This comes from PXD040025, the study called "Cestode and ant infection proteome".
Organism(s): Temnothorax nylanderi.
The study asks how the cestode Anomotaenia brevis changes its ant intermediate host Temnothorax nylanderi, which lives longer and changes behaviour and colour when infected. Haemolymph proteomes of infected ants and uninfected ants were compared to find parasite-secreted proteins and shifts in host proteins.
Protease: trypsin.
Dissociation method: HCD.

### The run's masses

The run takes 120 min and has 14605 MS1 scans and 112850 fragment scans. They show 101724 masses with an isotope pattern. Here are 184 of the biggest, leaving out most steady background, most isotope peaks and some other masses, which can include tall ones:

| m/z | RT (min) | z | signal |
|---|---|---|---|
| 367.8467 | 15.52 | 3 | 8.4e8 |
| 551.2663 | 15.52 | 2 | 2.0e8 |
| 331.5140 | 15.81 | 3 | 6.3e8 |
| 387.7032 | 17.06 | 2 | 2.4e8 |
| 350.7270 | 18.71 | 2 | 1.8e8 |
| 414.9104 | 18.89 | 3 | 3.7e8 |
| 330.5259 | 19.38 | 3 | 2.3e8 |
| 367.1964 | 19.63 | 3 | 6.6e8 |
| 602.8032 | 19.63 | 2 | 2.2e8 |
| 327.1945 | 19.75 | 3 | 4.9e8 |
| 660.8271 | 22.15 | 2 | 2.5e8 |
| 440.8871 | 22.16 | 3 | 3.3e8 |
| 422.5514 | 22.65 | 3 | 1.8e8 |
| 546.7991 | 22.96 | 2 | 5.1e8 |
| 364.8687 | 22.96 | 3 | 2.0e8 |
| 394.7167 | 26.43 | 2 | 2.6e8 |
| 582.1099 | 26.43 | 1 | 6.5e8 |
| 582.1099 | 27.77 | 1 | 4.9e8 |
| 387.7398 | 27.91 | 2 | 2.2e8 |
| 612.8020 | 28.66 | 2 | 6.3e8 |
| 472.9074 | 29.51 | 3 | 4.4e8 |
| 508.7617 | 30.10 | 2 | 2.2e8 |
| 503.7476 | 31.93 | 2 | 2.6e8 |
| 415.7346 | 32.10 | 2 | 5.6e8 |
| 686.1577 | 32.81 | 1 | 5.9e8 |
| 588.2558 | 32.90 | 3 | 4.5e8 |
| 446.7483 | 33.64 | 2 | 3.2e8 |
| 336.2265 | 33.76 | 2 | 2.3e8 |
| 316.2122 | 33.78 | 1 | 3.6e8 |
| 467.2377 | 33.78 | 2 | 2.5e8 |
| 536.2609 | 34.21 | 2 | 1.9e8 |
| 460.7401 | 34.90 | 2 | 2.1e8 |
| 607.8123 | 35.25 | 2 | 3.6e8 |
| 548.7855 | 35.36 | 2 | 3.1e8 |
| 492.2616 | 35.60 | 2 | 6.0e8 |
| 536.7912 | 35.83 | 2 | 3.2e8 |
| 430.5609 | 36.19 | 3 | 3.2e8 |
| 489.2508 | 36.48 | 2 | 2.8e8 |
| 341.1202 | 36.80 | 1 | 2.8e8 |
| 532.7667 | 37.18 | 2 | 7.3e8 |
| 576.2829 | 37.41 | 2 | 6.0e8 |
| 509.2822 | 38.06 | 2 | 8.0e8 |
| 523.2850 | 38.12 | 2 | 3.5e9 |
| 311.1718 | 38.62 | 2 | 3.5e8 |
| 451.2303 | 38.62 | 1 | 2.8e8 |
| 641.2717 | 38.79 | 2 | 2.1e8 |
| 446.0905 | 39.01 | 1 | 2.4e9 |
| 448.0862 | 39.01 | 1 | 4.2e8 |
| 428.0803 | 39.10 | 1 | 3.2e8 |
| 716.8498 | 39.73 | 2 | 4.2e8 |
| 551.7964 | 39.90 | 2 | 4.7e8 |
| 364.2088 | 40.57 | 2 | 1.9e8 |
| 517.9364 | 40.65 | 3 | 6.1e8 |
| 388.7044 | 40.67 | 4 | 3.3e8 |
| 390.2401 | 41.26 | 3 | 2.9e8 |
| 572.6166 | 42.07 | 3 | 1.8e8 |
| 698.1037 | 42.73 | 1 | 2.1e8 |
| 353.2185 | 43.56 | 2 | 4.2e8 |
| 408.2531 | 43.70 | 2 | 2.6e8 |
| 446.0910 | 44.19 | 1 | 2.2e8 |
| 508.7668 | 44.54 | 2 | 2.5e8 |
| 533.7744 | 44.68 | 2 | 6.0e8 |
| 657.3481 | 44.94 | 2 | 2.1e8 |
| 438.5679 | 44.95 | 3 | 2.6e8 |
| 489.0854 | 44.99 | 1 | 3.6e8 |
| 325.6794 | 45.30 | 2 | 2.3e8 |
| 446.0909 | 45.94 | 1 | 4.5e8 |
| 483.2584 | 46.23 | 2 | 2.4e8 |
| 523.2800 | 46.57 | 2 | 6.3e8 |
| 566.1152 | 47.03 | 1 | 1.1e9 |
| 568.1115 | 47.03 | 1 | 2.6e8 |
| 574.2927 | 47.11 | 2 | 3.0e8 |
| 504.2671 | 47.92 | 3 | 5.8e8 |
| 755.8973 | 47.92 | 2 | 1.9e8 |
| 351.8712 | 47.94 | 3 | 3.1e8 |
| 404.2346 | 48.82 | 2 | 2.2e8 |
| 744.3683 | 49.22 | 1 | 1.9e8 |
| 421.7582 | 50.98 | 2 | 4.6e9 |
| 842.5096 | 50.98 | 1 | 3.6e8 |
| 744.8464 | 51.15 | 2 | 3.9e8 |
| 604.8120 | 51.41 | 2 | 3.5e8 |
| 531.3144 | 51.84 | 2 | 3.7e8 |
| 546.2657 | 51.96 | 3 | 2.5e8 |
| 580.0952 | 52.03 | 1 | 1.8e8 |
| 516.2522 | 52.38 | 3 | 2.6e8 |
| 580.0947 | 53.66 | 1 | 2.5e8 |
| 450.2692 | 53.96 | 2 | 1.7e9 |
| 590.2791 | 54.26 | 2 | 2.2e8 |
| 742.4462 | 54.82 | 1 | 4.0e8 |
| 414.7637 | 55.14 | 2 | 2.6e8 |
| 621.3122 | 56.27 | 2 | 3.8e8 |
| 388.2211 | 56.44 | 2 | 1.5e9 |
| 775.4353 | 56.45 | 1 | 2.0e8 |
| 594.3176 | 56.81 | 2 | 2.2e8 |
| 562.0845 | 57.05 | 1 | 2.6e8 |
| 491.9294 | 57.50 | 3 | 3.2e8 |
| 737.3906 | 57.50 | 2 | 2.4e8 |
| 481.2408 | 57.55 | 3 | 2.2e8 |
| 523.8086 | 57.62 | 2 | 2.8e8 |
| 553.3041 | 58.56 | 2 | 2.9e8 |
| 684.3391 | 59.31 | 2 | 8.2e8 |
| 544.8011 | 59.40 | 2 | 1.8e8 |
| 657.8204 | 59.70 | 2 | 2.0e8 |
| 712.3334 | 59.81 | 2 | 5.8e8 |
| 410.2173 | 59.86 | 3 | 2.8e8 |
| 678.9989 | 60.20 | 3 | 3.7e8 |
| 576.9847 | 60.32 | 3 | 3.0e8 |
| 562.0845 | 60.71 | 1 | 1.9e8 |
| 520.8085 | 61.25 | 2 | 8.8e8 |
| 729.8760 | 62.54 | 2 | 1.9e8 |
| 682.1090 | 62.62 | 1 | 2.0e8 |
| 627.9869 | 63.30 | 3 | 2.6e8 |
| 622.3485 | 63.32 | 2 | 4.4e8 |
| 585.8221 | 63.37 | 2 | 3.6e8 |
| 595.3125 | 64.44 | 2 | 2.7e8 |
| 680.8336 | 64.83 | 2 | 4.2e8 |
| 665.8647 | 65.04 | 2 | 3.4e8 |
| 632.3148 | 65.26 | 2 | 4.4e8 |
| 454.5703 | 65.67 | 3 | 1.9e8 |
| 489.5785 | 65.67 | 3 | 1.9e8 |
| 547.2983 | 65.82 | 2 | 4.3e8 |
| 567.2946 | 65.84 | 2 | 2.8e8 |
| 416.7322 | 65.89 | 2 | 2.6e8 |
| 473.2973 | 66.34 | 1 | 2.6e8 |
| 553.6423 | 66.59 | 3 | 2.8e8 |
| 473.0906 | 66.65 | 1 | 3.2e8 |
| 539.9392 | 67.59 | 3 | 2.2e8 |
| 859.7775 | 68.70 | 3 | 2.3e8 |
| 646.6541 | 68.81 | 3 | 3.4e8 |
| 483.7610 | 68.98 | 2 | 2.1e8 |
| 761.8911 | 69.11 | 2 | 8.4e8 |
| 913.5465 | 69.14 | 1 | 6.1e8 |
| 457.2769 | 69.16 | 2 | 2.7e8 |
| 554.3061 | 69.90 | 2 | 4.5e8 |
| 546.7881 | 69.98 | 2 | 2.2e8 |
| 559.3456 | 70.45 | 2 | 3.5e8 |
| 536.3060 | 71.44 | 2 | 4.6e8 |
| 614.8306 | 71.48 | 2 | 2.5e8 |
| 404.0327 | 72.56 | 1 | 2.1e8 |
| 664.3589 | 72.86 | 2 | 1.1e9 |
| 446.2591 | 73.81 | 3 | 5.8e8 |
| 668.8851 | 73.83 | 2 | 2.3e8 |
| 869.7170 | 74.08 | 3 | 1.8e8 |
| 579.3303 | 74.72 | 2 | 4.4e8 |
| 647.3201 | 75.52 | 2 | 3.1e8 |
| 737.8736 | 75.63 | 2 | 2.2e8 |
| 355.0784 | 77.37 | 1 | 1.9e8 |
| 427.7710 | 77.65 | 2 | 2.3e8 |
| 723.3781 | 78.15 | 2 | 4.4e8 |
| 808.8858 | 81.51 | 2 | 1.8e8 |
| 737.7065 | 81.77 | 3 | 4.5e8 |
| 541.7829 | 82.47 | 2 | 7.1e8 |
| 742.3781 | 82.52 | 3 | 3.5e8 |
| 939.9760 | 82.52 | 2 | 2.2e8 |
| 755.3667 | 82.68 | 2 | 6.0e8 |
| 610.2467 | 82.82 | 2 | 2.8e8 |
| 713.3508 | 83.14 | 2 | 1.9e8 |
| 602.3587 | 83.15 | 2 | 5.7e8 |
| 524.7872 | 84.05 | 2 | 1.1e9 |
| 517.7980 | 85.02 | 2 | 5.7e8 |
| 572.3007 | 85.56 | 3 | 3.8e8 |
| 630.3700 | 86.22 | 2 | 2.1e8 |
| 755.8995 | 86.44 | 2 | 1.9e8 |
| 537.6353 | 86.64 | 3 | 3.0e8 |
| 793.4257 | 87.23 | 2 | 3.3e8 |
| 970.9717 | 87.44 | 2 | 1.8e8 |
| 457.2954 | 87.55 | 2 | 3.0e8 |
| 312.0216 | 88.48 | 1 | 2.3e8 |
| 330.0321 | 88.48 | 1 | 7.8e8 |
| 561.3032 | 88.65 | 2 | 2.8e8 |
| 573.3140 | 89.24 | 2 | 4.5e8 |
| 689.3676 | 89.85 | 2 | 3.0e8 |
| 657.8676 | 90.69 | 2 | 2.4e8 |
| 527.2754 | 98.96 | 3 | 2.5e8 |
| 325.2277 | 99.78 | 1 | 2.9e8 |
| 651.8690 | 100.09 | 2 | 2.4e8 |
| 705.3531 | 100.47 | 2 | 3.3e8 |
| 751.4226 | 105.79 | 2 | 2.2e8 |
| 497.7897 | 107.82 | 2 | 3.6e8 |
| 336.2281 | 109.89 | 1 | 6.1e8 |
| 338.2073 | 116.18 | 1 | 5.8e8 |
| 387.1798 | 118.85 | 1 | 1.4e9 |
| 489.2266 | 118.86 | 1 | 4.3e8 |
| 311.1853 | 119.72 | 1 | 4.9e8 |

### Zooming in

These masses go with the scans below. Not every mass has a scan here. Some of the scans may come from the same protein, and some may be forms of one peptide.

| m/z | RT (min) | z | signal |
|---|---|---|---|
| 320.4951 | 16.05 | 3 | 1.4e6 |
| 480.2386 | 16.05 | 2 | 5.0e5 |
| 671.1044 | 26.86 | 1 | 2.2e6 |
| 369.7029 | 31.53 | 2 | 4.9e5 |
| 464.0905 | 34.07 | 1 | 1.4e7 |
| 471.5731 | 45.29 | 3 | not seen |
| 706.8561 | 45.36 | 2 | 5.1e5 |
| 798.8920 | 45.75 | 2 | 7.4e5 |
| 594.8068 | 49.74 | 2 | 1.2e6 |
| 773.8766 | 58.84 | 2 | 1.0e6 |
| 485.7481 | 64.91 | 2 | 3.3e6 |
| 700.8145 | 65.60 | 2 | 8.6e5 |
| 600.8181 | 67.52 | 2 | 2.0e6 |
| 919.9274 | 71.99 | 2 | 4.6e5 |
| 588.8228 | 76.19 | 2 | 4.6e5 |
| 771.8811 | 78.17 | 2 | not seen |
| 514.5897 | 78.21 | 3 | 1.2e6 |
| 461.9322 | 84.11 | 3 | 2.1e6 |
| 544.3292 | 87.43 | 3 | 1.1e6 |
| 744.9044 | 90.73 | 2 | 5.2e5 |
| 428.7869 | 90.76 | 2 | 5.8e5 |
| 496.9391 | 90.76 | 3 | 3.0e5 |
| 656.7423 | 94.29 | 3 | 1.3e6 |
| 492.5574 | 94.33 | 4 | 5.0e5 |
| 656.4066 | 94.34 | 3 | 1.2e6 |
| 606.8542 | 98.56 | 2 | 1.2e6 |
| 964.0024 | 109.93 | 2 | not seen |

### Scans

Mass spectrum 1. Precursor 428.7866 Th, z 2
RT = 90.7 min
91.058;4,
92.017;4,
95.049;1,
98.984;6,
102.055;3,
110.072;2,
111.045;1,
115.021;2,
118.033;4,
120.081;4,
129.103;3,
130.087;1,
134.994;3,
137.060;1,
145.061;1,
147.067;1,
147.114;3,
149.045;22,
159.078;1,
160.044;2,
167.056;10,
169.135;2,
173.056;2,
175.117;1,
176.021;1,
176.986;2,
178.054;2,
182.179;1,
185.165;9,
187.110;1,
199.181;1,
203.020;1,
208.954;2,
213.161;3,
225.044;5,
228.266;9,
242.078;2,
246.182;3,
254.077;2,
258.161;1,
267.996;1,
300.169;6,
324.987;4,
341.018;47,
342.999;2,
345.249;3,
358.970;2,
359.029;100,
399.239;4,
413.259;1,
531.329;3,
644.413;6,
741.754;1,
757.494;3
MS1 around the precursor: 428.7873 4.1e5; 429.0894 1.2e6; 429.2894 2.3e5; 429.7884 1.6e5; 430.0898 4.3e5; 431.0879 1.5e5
Best match: VLLWVVK [90%]
Matched peaks: 129.103 [y1-H2O]; 130.087 [y1-NH3]; 147.114 [y1]; 185.165 [a2]; 213.161 [b2]; 246.182 [y2]; 345.249 [y3]; 531.329 [y4]; 644.413 [y5]; 757.494 [y6]

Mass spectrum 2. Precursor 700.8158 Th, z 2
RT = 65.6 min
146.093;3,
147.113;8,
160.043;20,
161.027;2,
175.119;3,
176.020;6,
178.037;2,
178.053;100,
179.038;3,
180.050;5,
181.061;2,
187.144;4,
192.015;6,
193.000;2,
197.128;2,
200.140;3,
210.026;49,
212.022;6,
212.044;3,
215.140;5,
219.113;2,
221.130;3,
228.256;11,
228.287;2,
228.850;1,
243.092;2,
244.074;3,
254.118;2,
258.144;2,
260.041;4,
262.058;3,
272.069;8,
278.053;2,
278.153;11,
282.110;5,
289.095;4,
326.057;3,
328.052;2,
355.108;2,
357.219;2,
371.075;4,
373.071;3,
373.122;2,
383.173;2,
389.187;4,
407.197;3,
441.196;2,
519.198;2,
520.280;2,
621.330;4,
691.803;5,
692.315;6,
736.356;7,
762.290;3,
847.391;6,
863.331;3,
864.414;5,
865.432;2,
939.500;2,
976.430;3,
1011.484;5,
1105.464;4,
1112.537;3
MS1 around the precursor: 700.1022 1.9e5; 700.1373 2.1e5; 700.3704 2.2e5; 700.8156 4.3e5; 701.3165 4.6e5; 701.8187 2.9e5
Best match: QC[Carbamidomethyl]TFQDTLEMK [99%]
Matched peaks: 147.113 [y1]; 272.069 [b2-NH3]; 278.153 [y2]; 289.095 [b2]; 373.122 [b3-NH3]; 389.187 [y3-H2O]; 407.197 [y3]; 519.198 [b4-H2O]; 520.280 [y4]; 621.330 [y5]; 691.803 [prec-H2O 2+]; 736.356 [y6]; 762.290 [b6-H2O]; 847.391 [y7-NH3]; 863.331 [b7-H2O]; 864.414 [y7]; 976.430 [b8-H2O]; 1011.484 [y8]; 1105.464 [b9-H2O]; 1112.537 [y9]

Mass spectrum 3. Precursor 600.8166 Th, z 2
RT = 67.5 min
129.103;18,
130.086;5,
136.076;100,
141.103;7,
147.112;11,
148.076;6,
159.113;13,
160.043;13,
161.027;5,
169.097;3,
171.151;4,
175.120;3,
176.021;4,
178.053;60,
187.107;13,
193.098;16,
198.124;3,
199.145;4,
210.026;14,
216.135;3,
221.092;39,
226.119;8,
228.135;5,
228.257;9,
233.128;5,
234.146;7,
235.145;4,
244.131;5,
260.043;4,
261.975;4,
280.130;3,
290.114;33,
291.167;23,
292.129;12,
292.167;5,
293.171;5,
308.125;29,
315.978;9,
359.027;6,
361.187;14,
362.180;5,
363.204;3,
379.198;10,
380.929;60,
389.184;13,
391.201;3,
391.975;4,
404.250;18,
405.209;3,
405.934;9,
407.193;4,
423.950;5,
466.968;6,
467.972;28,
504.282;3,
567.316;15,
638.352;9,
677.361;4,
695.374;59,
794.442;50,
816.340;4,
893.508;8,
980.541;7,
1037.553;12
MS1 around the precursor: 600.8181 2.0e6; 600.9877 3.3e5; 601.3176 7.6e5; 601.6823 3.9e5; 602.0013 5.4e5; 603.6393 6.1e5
Best match: YGSVVGAYLGSK [99%]
Matched peaks: 129.103 [y1-H2O]; 130.086 [y1-NH3]; 136.076 [Y immonium]; 147.112 [y1]; 159.113 [internal SV-CO]; 169.097 [internal SV-H2O]; 171.151 [internal VV-CO]; 187.107 [internal SV]; 193.098 [a2]; 199.145 [internal VV]; 216.135 [y2-H2O]; 221.092 [b2]; 226.119 [internal GSV-H2O]; 228.135 [internal VGA]; 234.146 [y2]; 244.131 [internal GSV]; 280.130 [a3]; 290.114 [b3-H2O]; 291.167 [y3]; 292.129 [internal GAY]; 308.125 [b3]; 379.198 [a4]; 389.184 [b4-H2O]; 391.201 [internal VGAY]; 404.250 [y4]; 407.193 [b4]; 567.316 [y5]; 638.352 [y6]; 677.361 [y7-H2O]; 695.374 [y7]; 794.442 [y8]; 893.508 [y9]; 980.541 [y10]; 1037.553 [y11]

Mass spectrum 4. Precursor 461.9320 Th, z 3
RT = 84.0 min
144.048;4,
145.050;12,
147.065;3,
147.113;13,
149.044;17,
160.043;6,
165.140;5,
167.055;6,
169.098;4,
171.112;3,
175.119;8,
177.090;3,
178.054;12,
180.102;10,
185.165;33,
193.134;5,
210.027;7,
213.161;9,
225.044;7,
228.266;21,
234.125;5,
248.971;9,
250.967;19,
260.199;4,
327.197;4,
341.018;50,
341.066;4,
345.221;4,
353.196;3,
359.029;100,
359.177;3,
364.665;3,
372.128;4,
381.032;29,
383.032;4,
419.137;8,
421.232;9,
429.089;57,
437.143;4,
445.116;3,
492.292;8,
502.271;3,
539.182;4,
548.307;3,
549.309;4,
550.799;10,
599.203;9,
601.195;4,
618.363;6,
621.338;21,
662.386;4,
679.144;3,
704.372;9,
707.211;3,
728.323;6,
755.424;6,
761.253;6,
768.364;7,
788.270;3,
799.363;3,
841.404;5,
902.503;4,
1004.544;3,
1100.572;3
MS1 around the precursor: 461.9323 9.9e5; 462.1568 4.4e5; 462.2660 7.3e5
Best match: VIAPTFHMNILK [90%]
Matched peaks: 147.113 [y1]; 185.165 [a2]; 213.161 [b2]; 260.199 [y2]; 502.271 [y8 2+]; 550.799 [y9 2+]; 618.363 [y5]; 755.424 [y6]; 902.503 [y7]; 1100.572 [y9]

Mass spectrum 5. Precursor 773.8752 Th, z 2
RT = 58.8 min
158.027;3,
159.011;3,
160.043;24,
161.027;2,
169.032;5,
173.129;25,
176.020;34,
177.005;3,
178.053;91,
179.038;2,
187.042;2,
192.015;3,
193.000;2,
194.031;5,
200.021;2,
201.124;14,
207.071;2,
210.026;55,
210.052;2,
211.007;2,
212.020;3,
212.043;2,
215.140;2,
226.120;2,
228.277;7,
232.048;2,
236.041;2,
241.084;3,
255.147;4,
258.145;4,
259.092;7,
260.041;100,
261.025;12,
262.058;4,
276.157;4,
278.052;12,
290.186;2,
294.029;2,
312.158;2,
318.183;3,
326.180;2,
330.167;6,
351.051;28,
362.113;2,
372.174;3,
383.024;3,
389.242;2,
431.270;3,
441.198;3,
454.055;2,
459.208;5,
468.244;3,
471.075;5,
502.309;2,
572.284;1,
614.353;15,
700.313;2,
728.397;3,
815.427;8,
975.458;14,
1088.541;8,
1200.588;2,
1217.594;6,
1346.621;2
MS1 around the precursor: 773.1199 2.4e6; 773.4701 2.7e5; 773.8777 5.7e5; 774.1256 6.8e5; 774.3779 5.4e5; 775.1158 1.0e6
Best match: SLEELC[Carbamidomethyl]SNPQIEK [99%]
Matched peaks: 173.129 [a2]; 201.124 [b2]; 258.145 [y2-H2O]; 276.157 [y2]; 312.158 [b3-H2O]; 330.167 [b3]; 362.113 [internal C[Carbamidomethyl]SN]; 389.242 [y3]; 441.198 [b4-H2O]; 459.208 [b4]; 468.244 [internal PQIE]; 614.353 [y5]; 728.397 [y6]; 815.427 [y7]; 975.458 [y8]; 1088.541 [y9]; 1217.594 [y10]; 1346.621 [y11]

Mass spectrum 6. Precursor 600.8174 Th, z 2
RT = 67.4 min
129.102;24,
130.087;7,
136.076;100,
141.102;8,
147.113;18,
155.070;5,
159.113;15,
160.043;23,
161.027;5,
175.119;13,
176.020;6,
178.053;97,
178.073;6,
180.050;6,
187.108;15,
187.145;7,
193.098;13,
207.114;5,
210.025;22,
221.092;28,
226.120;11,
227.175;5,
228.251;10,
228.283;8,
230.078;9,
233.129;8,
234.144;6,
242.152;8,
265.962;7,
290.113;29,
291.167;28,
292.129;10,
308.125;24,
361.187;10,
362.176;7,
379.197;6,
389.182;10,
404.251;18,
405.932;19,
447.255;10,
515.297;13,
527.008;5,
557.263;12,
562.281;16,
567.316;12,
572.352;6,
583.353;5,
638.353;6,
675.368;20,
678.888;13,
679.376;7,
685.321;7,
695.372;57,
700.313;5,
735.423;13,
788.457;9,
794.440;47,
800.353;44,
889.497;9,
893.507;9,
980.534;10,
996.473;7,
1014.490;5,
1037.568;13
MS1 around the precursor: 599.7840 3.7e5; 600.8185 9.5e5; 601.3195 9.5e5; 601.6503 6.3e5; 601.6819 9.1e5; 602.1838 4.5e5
Same precursor as scan 3 and at about the same time. The peaks in common include scan 3's y4, y5, y6, y7, y8, y9, y10 and y11.
Best match: YGSVVGAYLGSK [99%]
Matched peaks: 129.102 [y1-H2O]; 130.087 [y1-NH3]; 136.076 [Y immonium]; 147.113 [y1]; 159.113 [internal SV-CO]; 187.108 [internal SV]; 193.098 [a2]; 221.092 [b2]; 234.144 [y2]; 290.113 [b3-H2O]; 291.167 [y3]; 292.129 [internal GAY]; 308.125 [b3]; 389.182 [b4-H2O]; 404.251 [y4]; 447.255 [y9 2+]; 567.316 [y5]; 638.353 [y6]; 695.372 [y7]; 794.440 [y8]; 893.507 [y9]; 980.534 [y10]; 1037.568 [y11]

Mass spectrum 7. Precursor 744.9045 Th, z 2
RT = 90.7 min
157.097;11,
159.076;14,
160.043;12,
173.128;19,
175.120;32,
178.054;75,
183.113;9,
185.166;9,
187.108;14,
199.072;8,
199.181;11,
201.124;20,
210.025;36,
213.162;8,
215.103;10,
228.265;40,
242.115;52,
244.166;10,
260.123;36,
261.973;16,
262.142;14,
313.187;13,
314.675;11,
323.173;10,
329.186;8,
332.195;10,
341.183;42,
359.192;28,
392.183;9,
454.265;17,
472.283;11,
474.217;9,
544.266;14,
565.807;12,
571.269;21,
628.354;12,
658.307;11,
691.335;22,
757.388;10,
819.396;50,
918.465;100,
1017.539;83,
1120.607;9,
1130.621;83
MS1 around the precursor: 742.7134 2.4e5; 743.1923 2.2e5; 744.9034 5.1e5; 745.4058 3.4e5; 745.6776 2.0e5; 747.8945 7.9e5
Best match: SATVLVVQFMTHR [99%]
Matched peaks: 159.076 [b2]; 173.128 [internal TV-CO]; 175.120 [y1]; 183.113 [internal TV-H2O]; 185.166 [internal VL-CO]; 201.124 [internal TV]; 213.162 [internal VL]; 242.115 [b3-H2O]; 260.123 [b3]; 341.183 [b4-H2O]; 359.192 [b4]; 454.265 [b5-H2O]; 472.283 [b5]; 544.266 [y4]; 565.807 [y9 2+]; 691.335 [y5]; 819.396 [y6]; 918.465 [y7]; 1017.539 [y8]; 1130.621 [y9]

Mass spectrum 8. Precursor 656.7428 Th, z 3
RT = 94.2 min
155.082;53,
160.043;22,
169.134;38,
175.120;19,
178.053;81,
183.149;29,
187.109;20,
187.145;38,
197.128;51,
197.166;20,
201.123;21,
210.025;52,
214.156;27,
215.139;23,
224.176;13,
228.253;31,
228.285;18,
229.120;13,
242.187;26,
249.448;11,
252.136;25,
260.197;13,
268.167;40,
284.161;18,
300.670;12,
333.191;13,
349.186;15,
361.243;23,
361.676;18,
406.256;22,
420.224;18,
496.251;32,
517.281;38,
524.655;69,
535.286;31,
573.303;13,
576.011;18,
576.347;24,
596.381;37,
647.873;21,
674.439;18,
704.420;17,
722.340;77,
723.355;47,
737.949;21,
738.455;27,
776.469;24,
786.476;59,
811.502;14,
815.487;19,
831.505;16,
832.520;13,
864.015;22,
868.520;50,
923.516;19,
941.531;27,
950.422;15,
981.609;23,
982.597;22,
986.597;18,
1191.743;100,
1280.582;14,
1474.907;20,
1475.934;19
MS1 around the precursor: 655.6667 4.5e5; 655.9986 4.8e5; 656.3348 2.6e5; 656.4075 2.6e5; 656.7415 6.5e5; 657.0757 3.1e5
Best match: KLPGPPSVPILGHSLITLK via the M+1 peak [99%]
Matched peaks: 224.176 [b2-H2O]; 242.187 [b2]; 252.136 [internal PGP]; 260.197 [y2]; 268.167 [internal LPG]; 284.161 [internal PSV]; 349.186 [internal PGPP]; 361.243 [y3]; 406.256 [y7 2+]; 535.286 [internal PGPPSV]; 576.011 [y17 3+]; 576.347 [y17 3+ isotope]; 596.381 [y11 2+]; 674.439 [y6]; 737.949 [y14 2+]; 738.455 [b15-H2O 2+]; 776.469 [b8]; 786.476 [y15 2+]; 811.502 [y7]; 868.520 [y8]; 981.609 [y9]; 986.597 [b10]; 1191.743 [y11]; 1474.907 [y14]

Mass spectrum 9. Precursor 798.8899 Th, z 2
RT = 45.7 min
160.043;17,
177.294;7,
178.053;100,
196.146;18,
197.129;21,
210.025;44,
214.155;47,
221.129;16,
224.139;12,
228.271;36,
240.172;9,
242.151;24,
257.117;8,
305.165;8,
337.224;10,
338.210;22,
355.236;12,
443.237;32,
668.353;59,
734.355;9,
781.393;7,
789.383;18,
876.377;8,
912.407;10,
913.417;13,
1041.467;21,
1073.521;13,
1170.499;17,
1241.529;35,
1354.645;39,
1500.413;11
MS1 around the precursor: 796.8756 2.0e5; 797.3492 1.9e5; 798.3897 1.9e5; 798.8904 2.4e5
Best match: QILAEEDEPQPNGR via the M+1 peak [99%]
Matched peaks: 214.155 [a2]; 224.139 [b2-H2O]; 242.151 [b2]; 337.224 [b3-H2O]; 338.210 [b3-NH3]; 355.236 [b3]; 443.237 [y4]; 668.353 [y6]; 734.355 [y13 2+]; 789.383 [prec-H2O 2+]; 912.407 [y8]; 913.417 [y8 isotope]; 1041.467 [y9]; 1170.499 [y10]; 1241.529 [y11]; 1354.645 [y12]

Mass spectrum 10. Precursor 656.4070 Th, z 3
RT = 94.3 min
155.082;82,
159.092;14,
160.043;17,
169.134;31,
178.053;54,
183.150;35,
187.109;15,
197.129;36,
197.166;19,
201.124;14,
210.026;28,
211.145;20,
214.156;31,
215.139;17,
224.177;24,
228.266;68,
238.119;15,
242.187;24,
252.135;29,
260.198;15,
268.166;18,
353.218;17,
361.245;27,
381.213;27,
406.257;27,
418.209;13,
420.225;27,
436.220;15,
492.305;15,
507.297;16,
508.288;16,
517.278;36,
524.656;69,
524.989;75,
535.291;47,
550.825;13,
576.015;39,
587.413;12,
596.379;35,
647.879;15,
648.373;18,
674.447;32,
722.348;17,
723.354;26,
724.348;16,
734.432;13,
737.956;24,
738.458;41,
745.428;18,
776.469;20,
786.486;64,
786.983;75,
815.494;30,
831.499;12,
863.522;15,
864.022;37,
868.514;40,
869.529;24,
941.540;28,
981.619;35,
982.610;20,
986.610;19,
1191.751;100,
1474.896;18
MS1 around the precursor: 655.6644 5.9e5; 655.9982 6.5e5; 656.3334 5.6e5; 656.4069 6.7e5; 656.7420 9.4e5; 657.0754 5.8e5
Best match: KLPGPPSVPILGHSLITLK [99%]
Matched peaks: 224.177 [b2-H2O]; 242.187 [b2]; 252.135 [internal PGP]; 260.198 [y2]; 268.166 [internal LPG]; 361.245 [y3]; 381.213 [internal PPSV]; 406.257 [y7 2+]; 436.220 [internal PGPPS]; 535.291 [internal PGPPSV]; 576.015 [y17 3+]; 587.413 [y5]; 596.379 [y11 2+]; 674.447 [y6]; 737.956 [y14 2+]; 738.458 [y14 2+ isotope]; 776.469 [b8]; 786.486 [y15 2+]; 786.983 [y15 2+ isotope]; 863.522 [y17 2+]; 981.619 [y9]; 986.610 [b10]; 1191.751 [y11]; 1474.896 [y14]

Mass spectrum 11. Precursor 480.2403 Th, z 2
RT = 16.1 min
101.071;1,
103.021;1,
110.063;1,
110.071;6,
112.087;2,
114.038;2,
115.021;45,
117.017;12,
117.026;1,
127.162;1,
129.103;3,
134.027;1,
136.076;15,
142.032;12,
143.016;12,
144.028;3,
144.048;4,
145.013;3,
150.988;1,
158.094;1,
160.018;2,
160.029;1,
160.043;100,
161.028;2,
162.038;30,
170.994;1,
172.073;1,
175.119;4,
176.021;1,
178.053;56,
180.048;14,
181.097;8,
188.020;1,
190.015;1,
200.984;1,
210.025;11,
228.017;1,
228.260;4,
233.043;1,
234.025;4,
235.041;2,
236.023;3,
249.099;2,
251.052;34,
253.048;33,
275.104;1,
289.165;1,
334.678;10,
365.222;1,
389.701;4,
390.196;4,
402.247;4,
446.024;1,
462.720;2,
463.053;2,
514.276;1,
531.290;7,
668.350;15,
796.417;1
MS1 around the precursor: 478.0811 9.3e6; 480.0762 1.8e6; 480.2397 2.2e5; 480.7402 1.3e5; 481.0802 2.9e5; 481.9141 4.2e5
Best match: YQHEINR [90%]
Matched peaks: 101.071 [Q immonium]; 110.071 [H immonium]; 112.087 [R-NH3 immonium]; 136.076 [Y immonium]; 158.094 [y1-NH3]; 175.119 [y1]; 275.104 [b2-NH3]; 289.165 [y2]; 334.678 [y5 2+]; 389.701 [y6-H2O 2+]; 390.196 [y6-NH3 2+]; 402.247 [y3]; 531.290 [y4]; 668.350 [y5]

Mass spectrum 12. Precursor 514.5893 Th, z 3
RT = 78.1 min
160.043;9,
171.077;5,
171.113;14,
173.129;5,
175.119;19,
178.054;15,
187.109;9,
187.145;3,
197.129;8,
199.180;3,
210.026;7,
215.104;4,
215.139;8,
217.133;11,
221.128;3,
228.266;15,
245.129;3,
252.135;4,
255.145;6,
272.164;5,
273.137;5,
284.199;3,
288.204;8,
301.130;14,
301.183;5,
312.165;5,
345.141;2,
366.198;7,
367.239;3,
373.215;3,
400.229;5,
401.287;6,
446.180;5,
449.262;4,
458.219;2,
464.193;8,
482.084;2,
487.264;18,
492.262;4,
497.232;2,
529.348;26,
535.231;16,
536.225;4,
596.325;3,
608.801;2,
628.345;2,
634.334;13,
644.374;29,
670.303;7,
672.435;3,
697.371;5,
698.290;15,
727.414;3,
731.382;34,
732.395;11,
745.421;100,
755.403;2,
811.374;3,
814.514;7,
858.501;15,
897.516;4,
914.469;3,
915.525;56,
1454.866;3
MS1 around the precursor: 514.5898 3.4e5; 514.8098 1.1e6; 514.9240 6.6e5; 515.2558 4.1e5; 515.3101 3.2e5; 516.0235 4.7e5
Best match: HYYAYIPFSAGPR [99%]
Matched peaks: 175.119 [y1]; 255.145 [y2-NH3]; 273.137 [a2]; 301.130 [b2]; 312.165 [y3-NH3]; 366.198 [y7 2+]; 400.229 [y4]; 446.180 [b3-H2O]; 464.193 [b3]; 487.264 [y5]; 535.231 [b4]; 634.334 [y6]; 670.303 [a5]; 698.290 [b5]; 731.382 [y7]; 811.374 [b6]
Probable second peptide in the scan: LGITDQLIR [z=2] - 171.113 [b2]; 284.199 [b3]; 288.204 [y2]; 401.287 [y3]; 529.348 [y4]; 644.374 [y5]; 745.421 [y6]; 858.501 [y7]; 915.525 [y8]

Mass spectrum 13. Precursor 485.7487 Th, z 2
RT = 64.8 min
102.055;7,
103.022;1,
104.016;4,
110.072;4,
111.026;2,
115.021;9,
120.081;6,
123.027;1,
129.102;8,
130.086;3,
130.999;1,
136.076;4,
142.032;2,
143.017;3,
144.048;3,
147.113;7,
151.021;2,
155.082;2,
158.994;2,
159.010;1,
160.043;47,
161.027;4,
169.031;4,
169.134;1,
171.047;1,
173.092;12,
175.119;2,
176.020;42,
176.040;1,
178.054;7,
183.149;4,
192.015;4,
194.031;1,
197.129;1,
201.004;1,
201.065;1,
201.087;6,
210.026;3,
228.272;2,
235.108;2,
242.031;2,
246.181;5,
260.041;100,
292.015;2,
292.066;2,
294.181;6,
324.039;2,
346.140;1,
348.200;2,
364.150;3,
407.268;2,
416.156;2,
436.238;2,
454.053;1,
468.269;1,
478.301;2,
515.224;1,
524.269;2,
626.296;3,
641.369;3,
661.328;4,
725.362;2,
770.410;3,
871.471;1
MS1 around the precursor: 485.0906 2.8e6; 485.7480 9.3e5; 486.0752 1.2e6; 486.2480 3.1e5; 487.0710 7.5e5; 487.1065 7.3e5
Best match: AEEYALFK [90%]
Matched peaks: 102.055 [E immonium]; 120.081 [F immonium]; 129.102 [y1-H2O]; 130.086 [y1-NH3]; 136.076 [Y immonium]; 147.113 [y1]; 173.092 [a2]; 201.087 [b2]; 294.181 [y2]; 407.268 [y3]; 478.301 [y4]; 641.369 [y5]; 770.410 [y6]

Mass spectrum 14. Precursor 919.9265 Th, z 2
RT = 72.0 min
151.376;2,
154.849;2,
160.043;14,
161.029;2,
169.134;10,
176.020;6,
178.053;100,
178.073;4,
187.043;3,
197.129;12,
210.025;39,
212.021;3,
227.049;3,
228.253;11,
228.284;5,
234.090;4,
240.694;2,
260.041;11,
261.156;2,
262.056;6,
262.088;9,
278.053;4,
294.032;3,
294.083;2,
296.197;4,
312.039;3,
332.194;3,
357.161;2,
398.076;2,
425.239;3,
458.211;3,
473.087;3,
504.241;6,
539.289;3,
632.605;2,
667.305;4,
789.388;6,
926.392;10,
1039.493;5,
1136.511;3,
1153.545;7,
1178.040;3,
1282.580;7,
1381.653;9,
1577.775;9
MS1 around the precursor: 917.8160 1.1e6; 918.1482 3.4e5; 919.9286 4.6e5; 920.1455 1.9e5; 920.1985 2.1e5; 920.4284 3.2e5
Best match: TC[Carbamidomethyl]PVVENIC[Carbamidomethyl]VYGDANK [99%]
Matched peaks: 234.090 [a2]; 261.156 [y2]; 262.088 [b2]; 296.197 [internal PVV]; 332.194 [y3]; 357.161 [internal C[Carbamidomethyl]PV]; 425.239 [internal PVVE]; 458.211 [b4]; 504.241 [y5]; 539.289 [internal PVVEN]; 667.305 [y6]; 789.388 [y14 2+]; 926.392 [y8]; 1039.493 [y9]; 1136.511 [y10-NH3]; 1153.545 [y10]; 1282.580 [y11]; 1381.653 [y12]; 1577.775 [y14]

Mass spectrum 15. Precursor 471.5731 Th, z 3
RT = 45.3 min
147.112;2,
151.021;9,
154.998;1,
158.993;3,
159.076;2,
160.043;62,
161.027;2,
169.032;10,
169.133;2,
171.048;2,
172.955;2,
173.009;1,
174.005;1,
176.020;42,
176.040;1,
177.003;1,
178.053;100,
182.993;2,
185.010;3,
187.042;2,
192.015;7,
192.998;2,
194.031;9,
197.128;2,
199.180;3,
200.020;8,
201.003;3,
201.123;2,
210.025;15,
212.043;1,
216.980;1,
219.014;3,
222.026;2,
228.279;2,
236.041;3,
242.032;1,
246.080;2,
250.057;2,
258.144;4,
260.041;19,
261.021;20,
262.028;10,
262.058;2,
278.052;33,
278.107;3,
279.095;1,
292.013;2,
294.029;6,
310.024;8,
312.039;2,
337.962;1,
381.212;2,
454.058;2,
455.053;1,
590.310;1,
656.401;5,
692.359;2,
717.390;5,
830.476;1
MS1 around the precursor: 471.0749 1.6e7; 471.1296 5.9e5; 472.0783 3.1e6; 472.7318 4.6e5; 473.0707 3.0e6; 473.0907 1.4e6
Best match: TGDIGEIHADGSIK [60%]
Matched peaks: 147.112 [y1]; 159.076 [b2]; 590.310 [y6]

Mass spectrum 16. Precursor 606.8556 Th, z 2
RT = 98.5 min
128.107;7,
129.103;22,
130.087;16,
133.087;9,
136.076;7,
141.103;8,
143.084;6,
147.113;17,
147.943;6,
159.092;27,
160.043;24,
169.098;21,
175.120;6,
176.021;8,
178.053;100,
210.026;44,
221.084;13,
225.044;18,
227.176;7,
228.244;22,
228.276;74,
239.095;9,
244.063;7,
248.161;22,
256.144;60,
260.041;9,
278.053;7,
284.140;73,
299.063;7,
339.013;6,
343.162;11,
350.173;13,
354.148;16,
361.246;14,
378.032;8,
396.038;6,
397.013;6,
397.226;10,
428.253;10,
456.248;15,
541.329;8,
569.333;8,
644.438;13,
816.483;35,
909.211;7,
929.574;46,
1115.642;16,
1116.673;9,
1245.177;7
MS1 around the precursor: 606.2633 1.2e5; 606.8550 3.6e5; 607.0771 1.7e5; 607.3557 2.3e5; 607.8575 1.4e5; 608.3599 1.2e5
Best match: PWLGDGLLITK [99%]
Matched peaks: 129.103 [y1-H2O]; 130.087 [y1-NH3]; 147.113 [y1]; 159.092 [W immonium]; 248.161 [y2]; 256.144 [a2]; 284.140 [b2]; 343.162 [internal LGDG]; 361.246 [y3]; 397.226 [b3]; 644.438 [y6]; 816.483 [y8]; 929.574 [y9]; 1115.642 [y10]

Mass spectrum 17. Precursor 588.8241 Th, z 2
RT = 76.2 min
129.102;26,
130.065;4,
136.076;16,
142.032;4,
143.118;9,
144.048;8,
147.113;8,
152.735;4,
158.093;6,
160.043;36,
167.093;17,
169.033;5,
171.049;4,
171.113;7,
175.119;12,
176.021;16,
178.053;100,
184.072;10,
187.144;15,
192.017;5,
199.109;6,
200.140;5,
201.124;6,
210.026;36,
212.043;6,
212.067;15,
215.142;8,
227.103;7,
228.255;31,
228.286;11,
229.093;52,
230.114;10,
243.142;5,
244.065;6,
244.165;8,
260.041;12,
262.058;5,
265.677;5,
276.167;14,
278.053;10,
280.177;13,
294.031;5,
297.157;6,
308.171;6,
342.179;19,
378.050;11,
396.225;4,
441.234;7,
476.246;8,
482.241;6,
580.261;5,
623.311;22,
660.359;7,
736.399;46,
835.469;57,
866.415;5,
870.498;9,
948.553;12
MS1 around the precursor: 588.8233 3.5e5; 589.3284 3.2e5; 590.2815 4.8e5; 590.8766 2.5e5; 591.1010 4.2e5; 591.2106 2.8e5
Best match: NNIVIFAETR [99%]
Matched peaks: 158.093 [y1-NH3]; 175.119 [y1]; 212.067 [b2-NH3]; 229.093 [b2]; 276.167 [y2]; 342.179 [b3]; 476.246 [y4]; 623.311 [y5]; 736.399 [y6]; 835.469 [y7]; 948.553 [y8]

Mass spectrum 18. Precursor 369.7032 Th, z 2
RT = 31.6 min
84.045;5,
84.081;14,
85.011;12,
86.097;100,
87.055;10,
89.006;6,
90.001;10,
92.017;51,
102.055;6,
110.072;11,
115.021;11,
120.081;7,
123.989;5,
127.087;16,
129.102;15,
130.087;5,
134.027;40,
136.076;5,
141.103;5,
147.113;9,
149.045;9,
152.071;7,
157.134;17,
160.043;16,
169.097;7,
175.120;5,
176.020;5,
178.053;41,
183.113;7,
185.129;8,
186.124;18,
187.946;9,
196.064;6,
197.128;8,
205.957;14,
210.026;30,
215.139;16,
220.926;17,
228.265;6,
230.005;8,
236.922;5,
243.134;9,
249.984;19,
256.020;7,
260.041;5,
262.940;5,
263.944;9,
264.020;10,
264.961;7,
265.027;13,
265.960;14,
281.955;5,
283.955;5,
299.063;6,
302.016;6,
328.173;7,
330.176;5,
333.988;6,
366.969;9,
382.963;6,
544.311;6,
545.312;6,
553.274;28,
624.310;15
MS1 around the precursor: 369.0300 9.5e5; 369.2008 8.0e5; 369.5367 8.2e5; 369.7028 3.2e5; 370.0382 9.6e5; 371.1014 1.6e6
Best match: not identified

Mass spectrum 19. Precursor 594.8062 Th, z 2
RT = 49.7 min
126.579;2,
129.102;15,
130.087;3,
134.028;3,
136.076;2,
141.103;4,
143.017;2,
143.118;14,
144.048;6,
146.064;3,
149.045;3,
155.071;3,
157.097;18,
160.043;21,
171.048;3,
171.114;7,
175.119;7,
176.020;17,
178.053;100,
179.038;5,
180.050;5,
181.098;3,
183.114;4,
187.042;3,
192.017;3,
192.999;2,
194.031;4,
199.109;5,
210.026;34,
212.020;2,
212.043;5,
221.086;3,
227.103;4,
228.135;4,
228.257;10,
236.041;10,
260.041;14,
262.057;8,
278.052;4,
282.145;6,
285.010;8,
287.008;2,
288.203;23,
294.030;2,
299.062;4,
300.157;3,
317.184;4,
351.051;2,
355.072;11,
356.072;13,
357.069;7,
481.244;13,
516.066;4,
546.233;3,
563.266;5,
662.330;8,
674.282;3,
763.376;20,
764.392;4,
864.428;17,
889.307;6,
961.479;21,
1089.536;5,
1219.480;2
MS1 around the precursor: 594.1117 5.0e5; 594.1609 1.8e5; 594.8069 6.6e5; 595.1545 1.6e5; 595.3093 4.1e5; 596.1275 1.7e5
Best match: VGAPTTVC[Carbamidomethyl]DIR [99%]
Matched peaks: 129.102 [a2]; 157.097 [b2]; 175.119 [y1]; 228.135 [b3]; 282.145 [internal PTT-H2O]; 288.203 [y2]; 300.157 [internal PTT]; 481.244 [y8 2+]; 546.233 [y4-NH3]; 563.266 [y4]; 662.330 [y5]; 674.282 [internal PTTVC[Carbamidomethyl]D]; 763.376 [y6]; 864.428 [y7]; 961.479 [y8]; 1089.536 [y10]

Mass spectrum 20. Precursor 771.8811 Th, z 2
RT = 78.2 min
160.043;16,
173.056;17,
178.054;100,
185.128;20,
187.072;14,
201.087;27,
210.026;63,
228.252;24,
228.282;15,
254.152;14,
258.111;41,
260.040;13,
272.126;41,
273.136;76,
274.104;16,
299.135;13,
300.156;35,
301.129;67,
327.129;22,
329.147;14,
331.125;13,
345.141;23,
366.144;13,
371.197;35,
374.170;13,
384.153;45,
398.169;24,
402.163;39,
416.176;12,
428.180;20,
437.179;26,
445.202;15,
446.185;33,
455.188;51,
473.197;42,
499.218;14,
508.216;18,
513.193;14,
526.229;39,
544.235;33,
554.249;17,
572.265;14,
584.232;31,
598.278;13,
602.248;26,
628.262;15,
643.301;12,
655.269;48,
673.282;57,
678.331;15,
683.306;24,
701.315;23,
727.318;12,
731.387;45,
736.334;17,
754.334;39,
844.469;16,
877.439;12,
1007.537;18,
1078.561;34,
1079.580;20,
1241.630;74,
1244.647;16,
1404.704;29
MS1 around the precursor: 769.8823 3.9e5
Best match: HYYAYIPFSAGPR via the M+1 peak [99%]
Matched peaks: 273.136 [a2]; 301.129 [b2]; 398.169 [internal YYA]; 446.185 [b3-H2O]; 598.278 [b10-H2O 2+]; 731.387 [y7]; 844.469 [y8]; 1007.537 [y9]; 1078.561 [y10]; 1241.630 [y11]; 1404.704 [y12]

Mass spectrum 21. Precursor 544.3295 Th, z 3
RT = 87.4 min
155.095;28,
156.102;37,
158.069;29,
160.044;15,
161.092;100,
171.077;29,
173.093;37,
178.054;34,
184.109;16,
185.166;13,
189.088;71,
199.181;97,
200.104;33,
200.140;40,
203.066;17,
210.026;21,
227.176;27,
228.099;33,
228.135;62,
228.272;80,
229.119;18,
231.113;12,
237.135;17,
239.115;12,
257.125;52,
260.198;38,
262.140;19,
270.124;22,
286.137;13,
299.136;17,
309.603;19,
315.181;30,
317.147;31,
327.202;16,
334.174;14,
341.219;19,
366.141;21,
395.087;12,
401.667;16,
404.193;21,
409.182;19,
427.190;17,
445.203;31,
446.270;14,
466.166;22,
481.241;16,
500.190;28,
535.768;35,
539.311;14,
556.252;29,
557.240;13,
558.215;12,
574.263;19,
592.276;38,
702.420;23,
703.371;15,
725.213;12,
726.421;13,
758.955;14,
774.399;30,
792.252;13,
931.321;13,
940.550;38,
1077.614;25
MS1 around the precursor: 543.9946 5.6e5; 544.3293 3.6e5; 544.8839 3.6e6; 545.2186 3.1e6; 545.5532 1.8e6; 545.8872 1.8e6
Best match: LLNIVHTLTEHVIK via the M+1 peak [85%]
Matched peaks: 199.181 [a2]; 227.176 [b2]; 260.198 [y2]; 341.219 [b3]; 539.311 [y9 2+]; 702.420 [y12 2+]; 726.421 [y6]; 758.955 [y13 2+]; 940.550 [y8]; 1077.614 [y9]

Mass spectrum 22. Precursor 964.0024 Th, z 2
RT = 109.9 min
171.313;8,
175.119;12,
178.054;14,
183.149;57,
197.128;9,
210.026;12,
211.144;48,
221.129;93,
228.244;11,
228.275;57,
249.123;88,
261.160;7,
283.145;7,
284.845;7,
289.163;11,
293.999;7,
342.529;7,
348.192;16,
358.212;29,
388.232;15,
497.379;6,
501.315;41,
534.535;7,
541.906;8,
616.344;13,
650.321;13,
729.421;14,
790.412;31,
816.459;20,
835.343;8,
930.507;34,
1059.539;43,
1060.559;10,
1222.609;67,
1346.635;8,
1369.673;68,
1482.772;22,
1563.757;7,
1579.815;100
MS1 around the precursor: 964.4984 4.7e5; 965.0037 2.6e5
Best match: TFVPLFYENSIDLVNR [99%]
Matched peaks: 175.119 [y1]; 183.149 [internal PL-CO]; 197.128 [internal VP]; 211.144 [internal PL]; 221.129 [a2]; 249.123 [b2]; 261.160 [internal LF]; 289.163 [y2]; 348.192 [b3]; 358.212 [internal PLF]; 388.232 [y3]; 501.315 [y4]; 616.344 [y5]; 650.321 [internal PLFYE]; 729.421 [y6]; 790.412 [y13 2+]; 816.459 [y7]; 930.507 [y8]; 1059.539 [y9]; 1222.609 [y10]; 1369.673 [y11]; 1482.772 [y12]; 1579.815 [y13]

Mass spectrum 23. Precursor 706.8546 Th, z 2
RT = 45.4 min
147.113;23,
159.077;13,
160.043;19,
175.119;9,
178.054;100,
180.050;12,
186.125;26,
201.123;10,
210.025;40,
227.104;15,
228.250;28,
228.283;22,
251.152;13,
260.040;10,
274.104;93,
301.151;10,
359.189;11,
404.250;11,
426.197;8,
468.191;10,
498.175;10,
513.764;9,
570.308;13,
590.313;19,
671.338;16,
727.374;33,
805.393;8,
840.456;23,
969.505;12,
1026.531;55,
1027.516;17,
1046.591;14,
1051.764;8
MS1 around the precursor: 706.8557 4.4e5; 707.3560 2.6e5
Best match: TGDIGEIHADGSIK [99%]
Matched peaks: 147.113 [y1]; 159.077 [b2]; 201.123 [internal SI]; 251.152 [internal IH]; 274.104 [b3]; 404.250 [y4]; 426.197 [b5-H2O]; 513.764 [y10 2+]; 570.308 [y11 2+]; 590.313 [y6]; 727.374 [y7]; 805.393 [b8-H2O]; 840.456 [y8]; 969.505 [y9]; 1026.531 [y10]

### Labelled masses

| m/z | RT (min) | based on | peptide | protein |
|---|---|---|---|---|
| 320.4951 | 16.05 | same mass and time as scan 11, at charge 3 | YQHEINR | long-chain-fatty-acid--CoA ligase (A0A6J1PWK4) |
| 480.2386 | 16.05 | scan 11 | YQHEINR | long-chain-fatty-acid--CoA ligase (A0A6J1PWK4) |
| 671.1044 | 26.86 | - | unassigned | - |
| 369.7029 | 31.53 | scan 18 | unassigned | - |
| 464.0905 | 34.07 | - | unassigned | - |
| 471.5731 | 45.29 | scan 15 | TGDIGEIHADGSIK (uncertain) | long-chain-fatty-acid--CoA ligase (A0A6J1PWK4), if the peptide is right |
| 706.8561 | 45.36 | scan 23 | TGDIGEIHADGSIK | long-chain-fatty-acid--CoA ligase (A0A6J1PWK4) |
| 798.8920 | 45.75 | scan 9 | QILAEEDEPQPNGR via the M+1 peak | long-chain-fatty-acid--CoA ligase (A0A6J1PWK4) |
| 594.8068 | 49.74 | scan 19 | VGAPTTVC[Carbamidomethyl]DIR | long-chain-fatty-acid--CoA ligase (A0A6J1PWK4) |
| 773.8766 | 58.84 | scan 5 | SLEELC[Carbamidomethyl]SNPQIEK | long-chain-fatty-acid--CoA ligase (A0A6J1PWK4) |
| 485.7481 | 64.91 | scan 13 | AEEYALFK | Cytochrome P450 4g15-like (A0A6J1PG49) |
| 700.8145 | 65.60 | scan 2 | QC[Carbamidomethyl]TFQDTLEMK | a variant or close relative of Cytochrome P450 4g15-like (A0A6J1PG49) |
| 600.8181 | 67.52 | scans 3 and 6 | YGSVVGAYLGSK | Cytochrome P450 4g15-like (A0A6J1PG49) |
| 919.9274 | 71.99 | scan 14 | TC[Carbamidomethyl]PVVENIC[Carbamidomethyl]VYGDANK | long-chain-fatty-acid--CoA ligase (A0A6J1PWK4) |
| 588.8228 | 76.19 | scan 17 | NNIVIFAETR | long-chain-fatty-acid--CoA ligase (A0A6J1PWK4) |
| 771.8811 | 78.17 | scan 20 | HYYAYIPFSAGPR via the M+1 peak | a variant or close relative of Cytochrome P450 4g15-like (A0A6J1PG49) |
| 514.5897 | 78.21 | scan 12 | HYYAYIPFSAGPR | a variant or close relative of Cytochrome P450 4g15-like (A0A6J1PG49) |
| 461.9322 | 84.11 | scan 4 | VIAPTFHMNILK | Cytochrome P450 4g15-like (A0A6J1PG49) |
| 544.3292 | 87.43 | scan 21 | LLNIVHTLTEHVIK via the M+1 peak | a variant or close relative of Cytochrome P450 4g15-like (A0A6J1PG49) |
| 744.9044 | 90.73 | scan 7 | SATVLVVQFMTHR | a variant or close relative of Cytochrome P450 4g15-like (A0A6J1PG49) |
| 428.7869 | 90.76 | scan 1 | VLLWVVK | long-chain-fatty-acid--CoA ligase (A0A6J1PWK4) |
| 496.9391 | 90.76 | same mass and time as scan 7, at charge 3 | SATVLVVQFMTHR | a variant or close relative of Cytochrome P450 4g15-like (A0A6J1PG49) |
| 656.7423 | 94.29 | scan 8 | KLPGPPSVPILGHSLITLK via the M+1 peak | Cytochrome P450 4g15-like (A0A6J1PG49) |
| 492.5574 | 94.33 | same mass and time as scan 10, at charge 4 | KLPGPPSVPILGHSLITLK | Cytochrome P450 4g15-like (A0A6J1PG49) |
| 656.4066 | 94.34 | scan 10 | KLPGPPSVPILGHSLITLK | Cytochrome P450 4g15-like (A0A6J1PG49) |
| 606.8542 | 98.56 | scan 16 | PWLGDGLLITK | Cytochrome P450 4g15-like (A0A6J1PG49) |
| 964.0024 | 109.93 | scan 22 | TFVPLFYENSIDLVNR | Cytochrome P450 4g15-like (A0A6J1PG49) |

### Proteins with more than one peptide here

- Scans 1, 5, 9, 11, 14, 17, 19 and 23: 8 peptides of long-chain-fatty-acid--CoA ligase (LOC112455779, A0A6J1PWK4, Temnothorax curvispinosus). These scans cover residues 90-96, 108-121, 159-168, 493-503, 557-570, 598-613, 640-652 and 705-711 of its 715 residues. Scan 15 may belong here too.
- Scans 2, 3, 4, 6, 7, 8, 10, 12, 13, 16, 20, 21 and 22: 10 peptides of Cytochrome P450 4g15-like (LOC112452402, A0A6J1PG49, Temnothorax curvispinosus) or of its close relatives.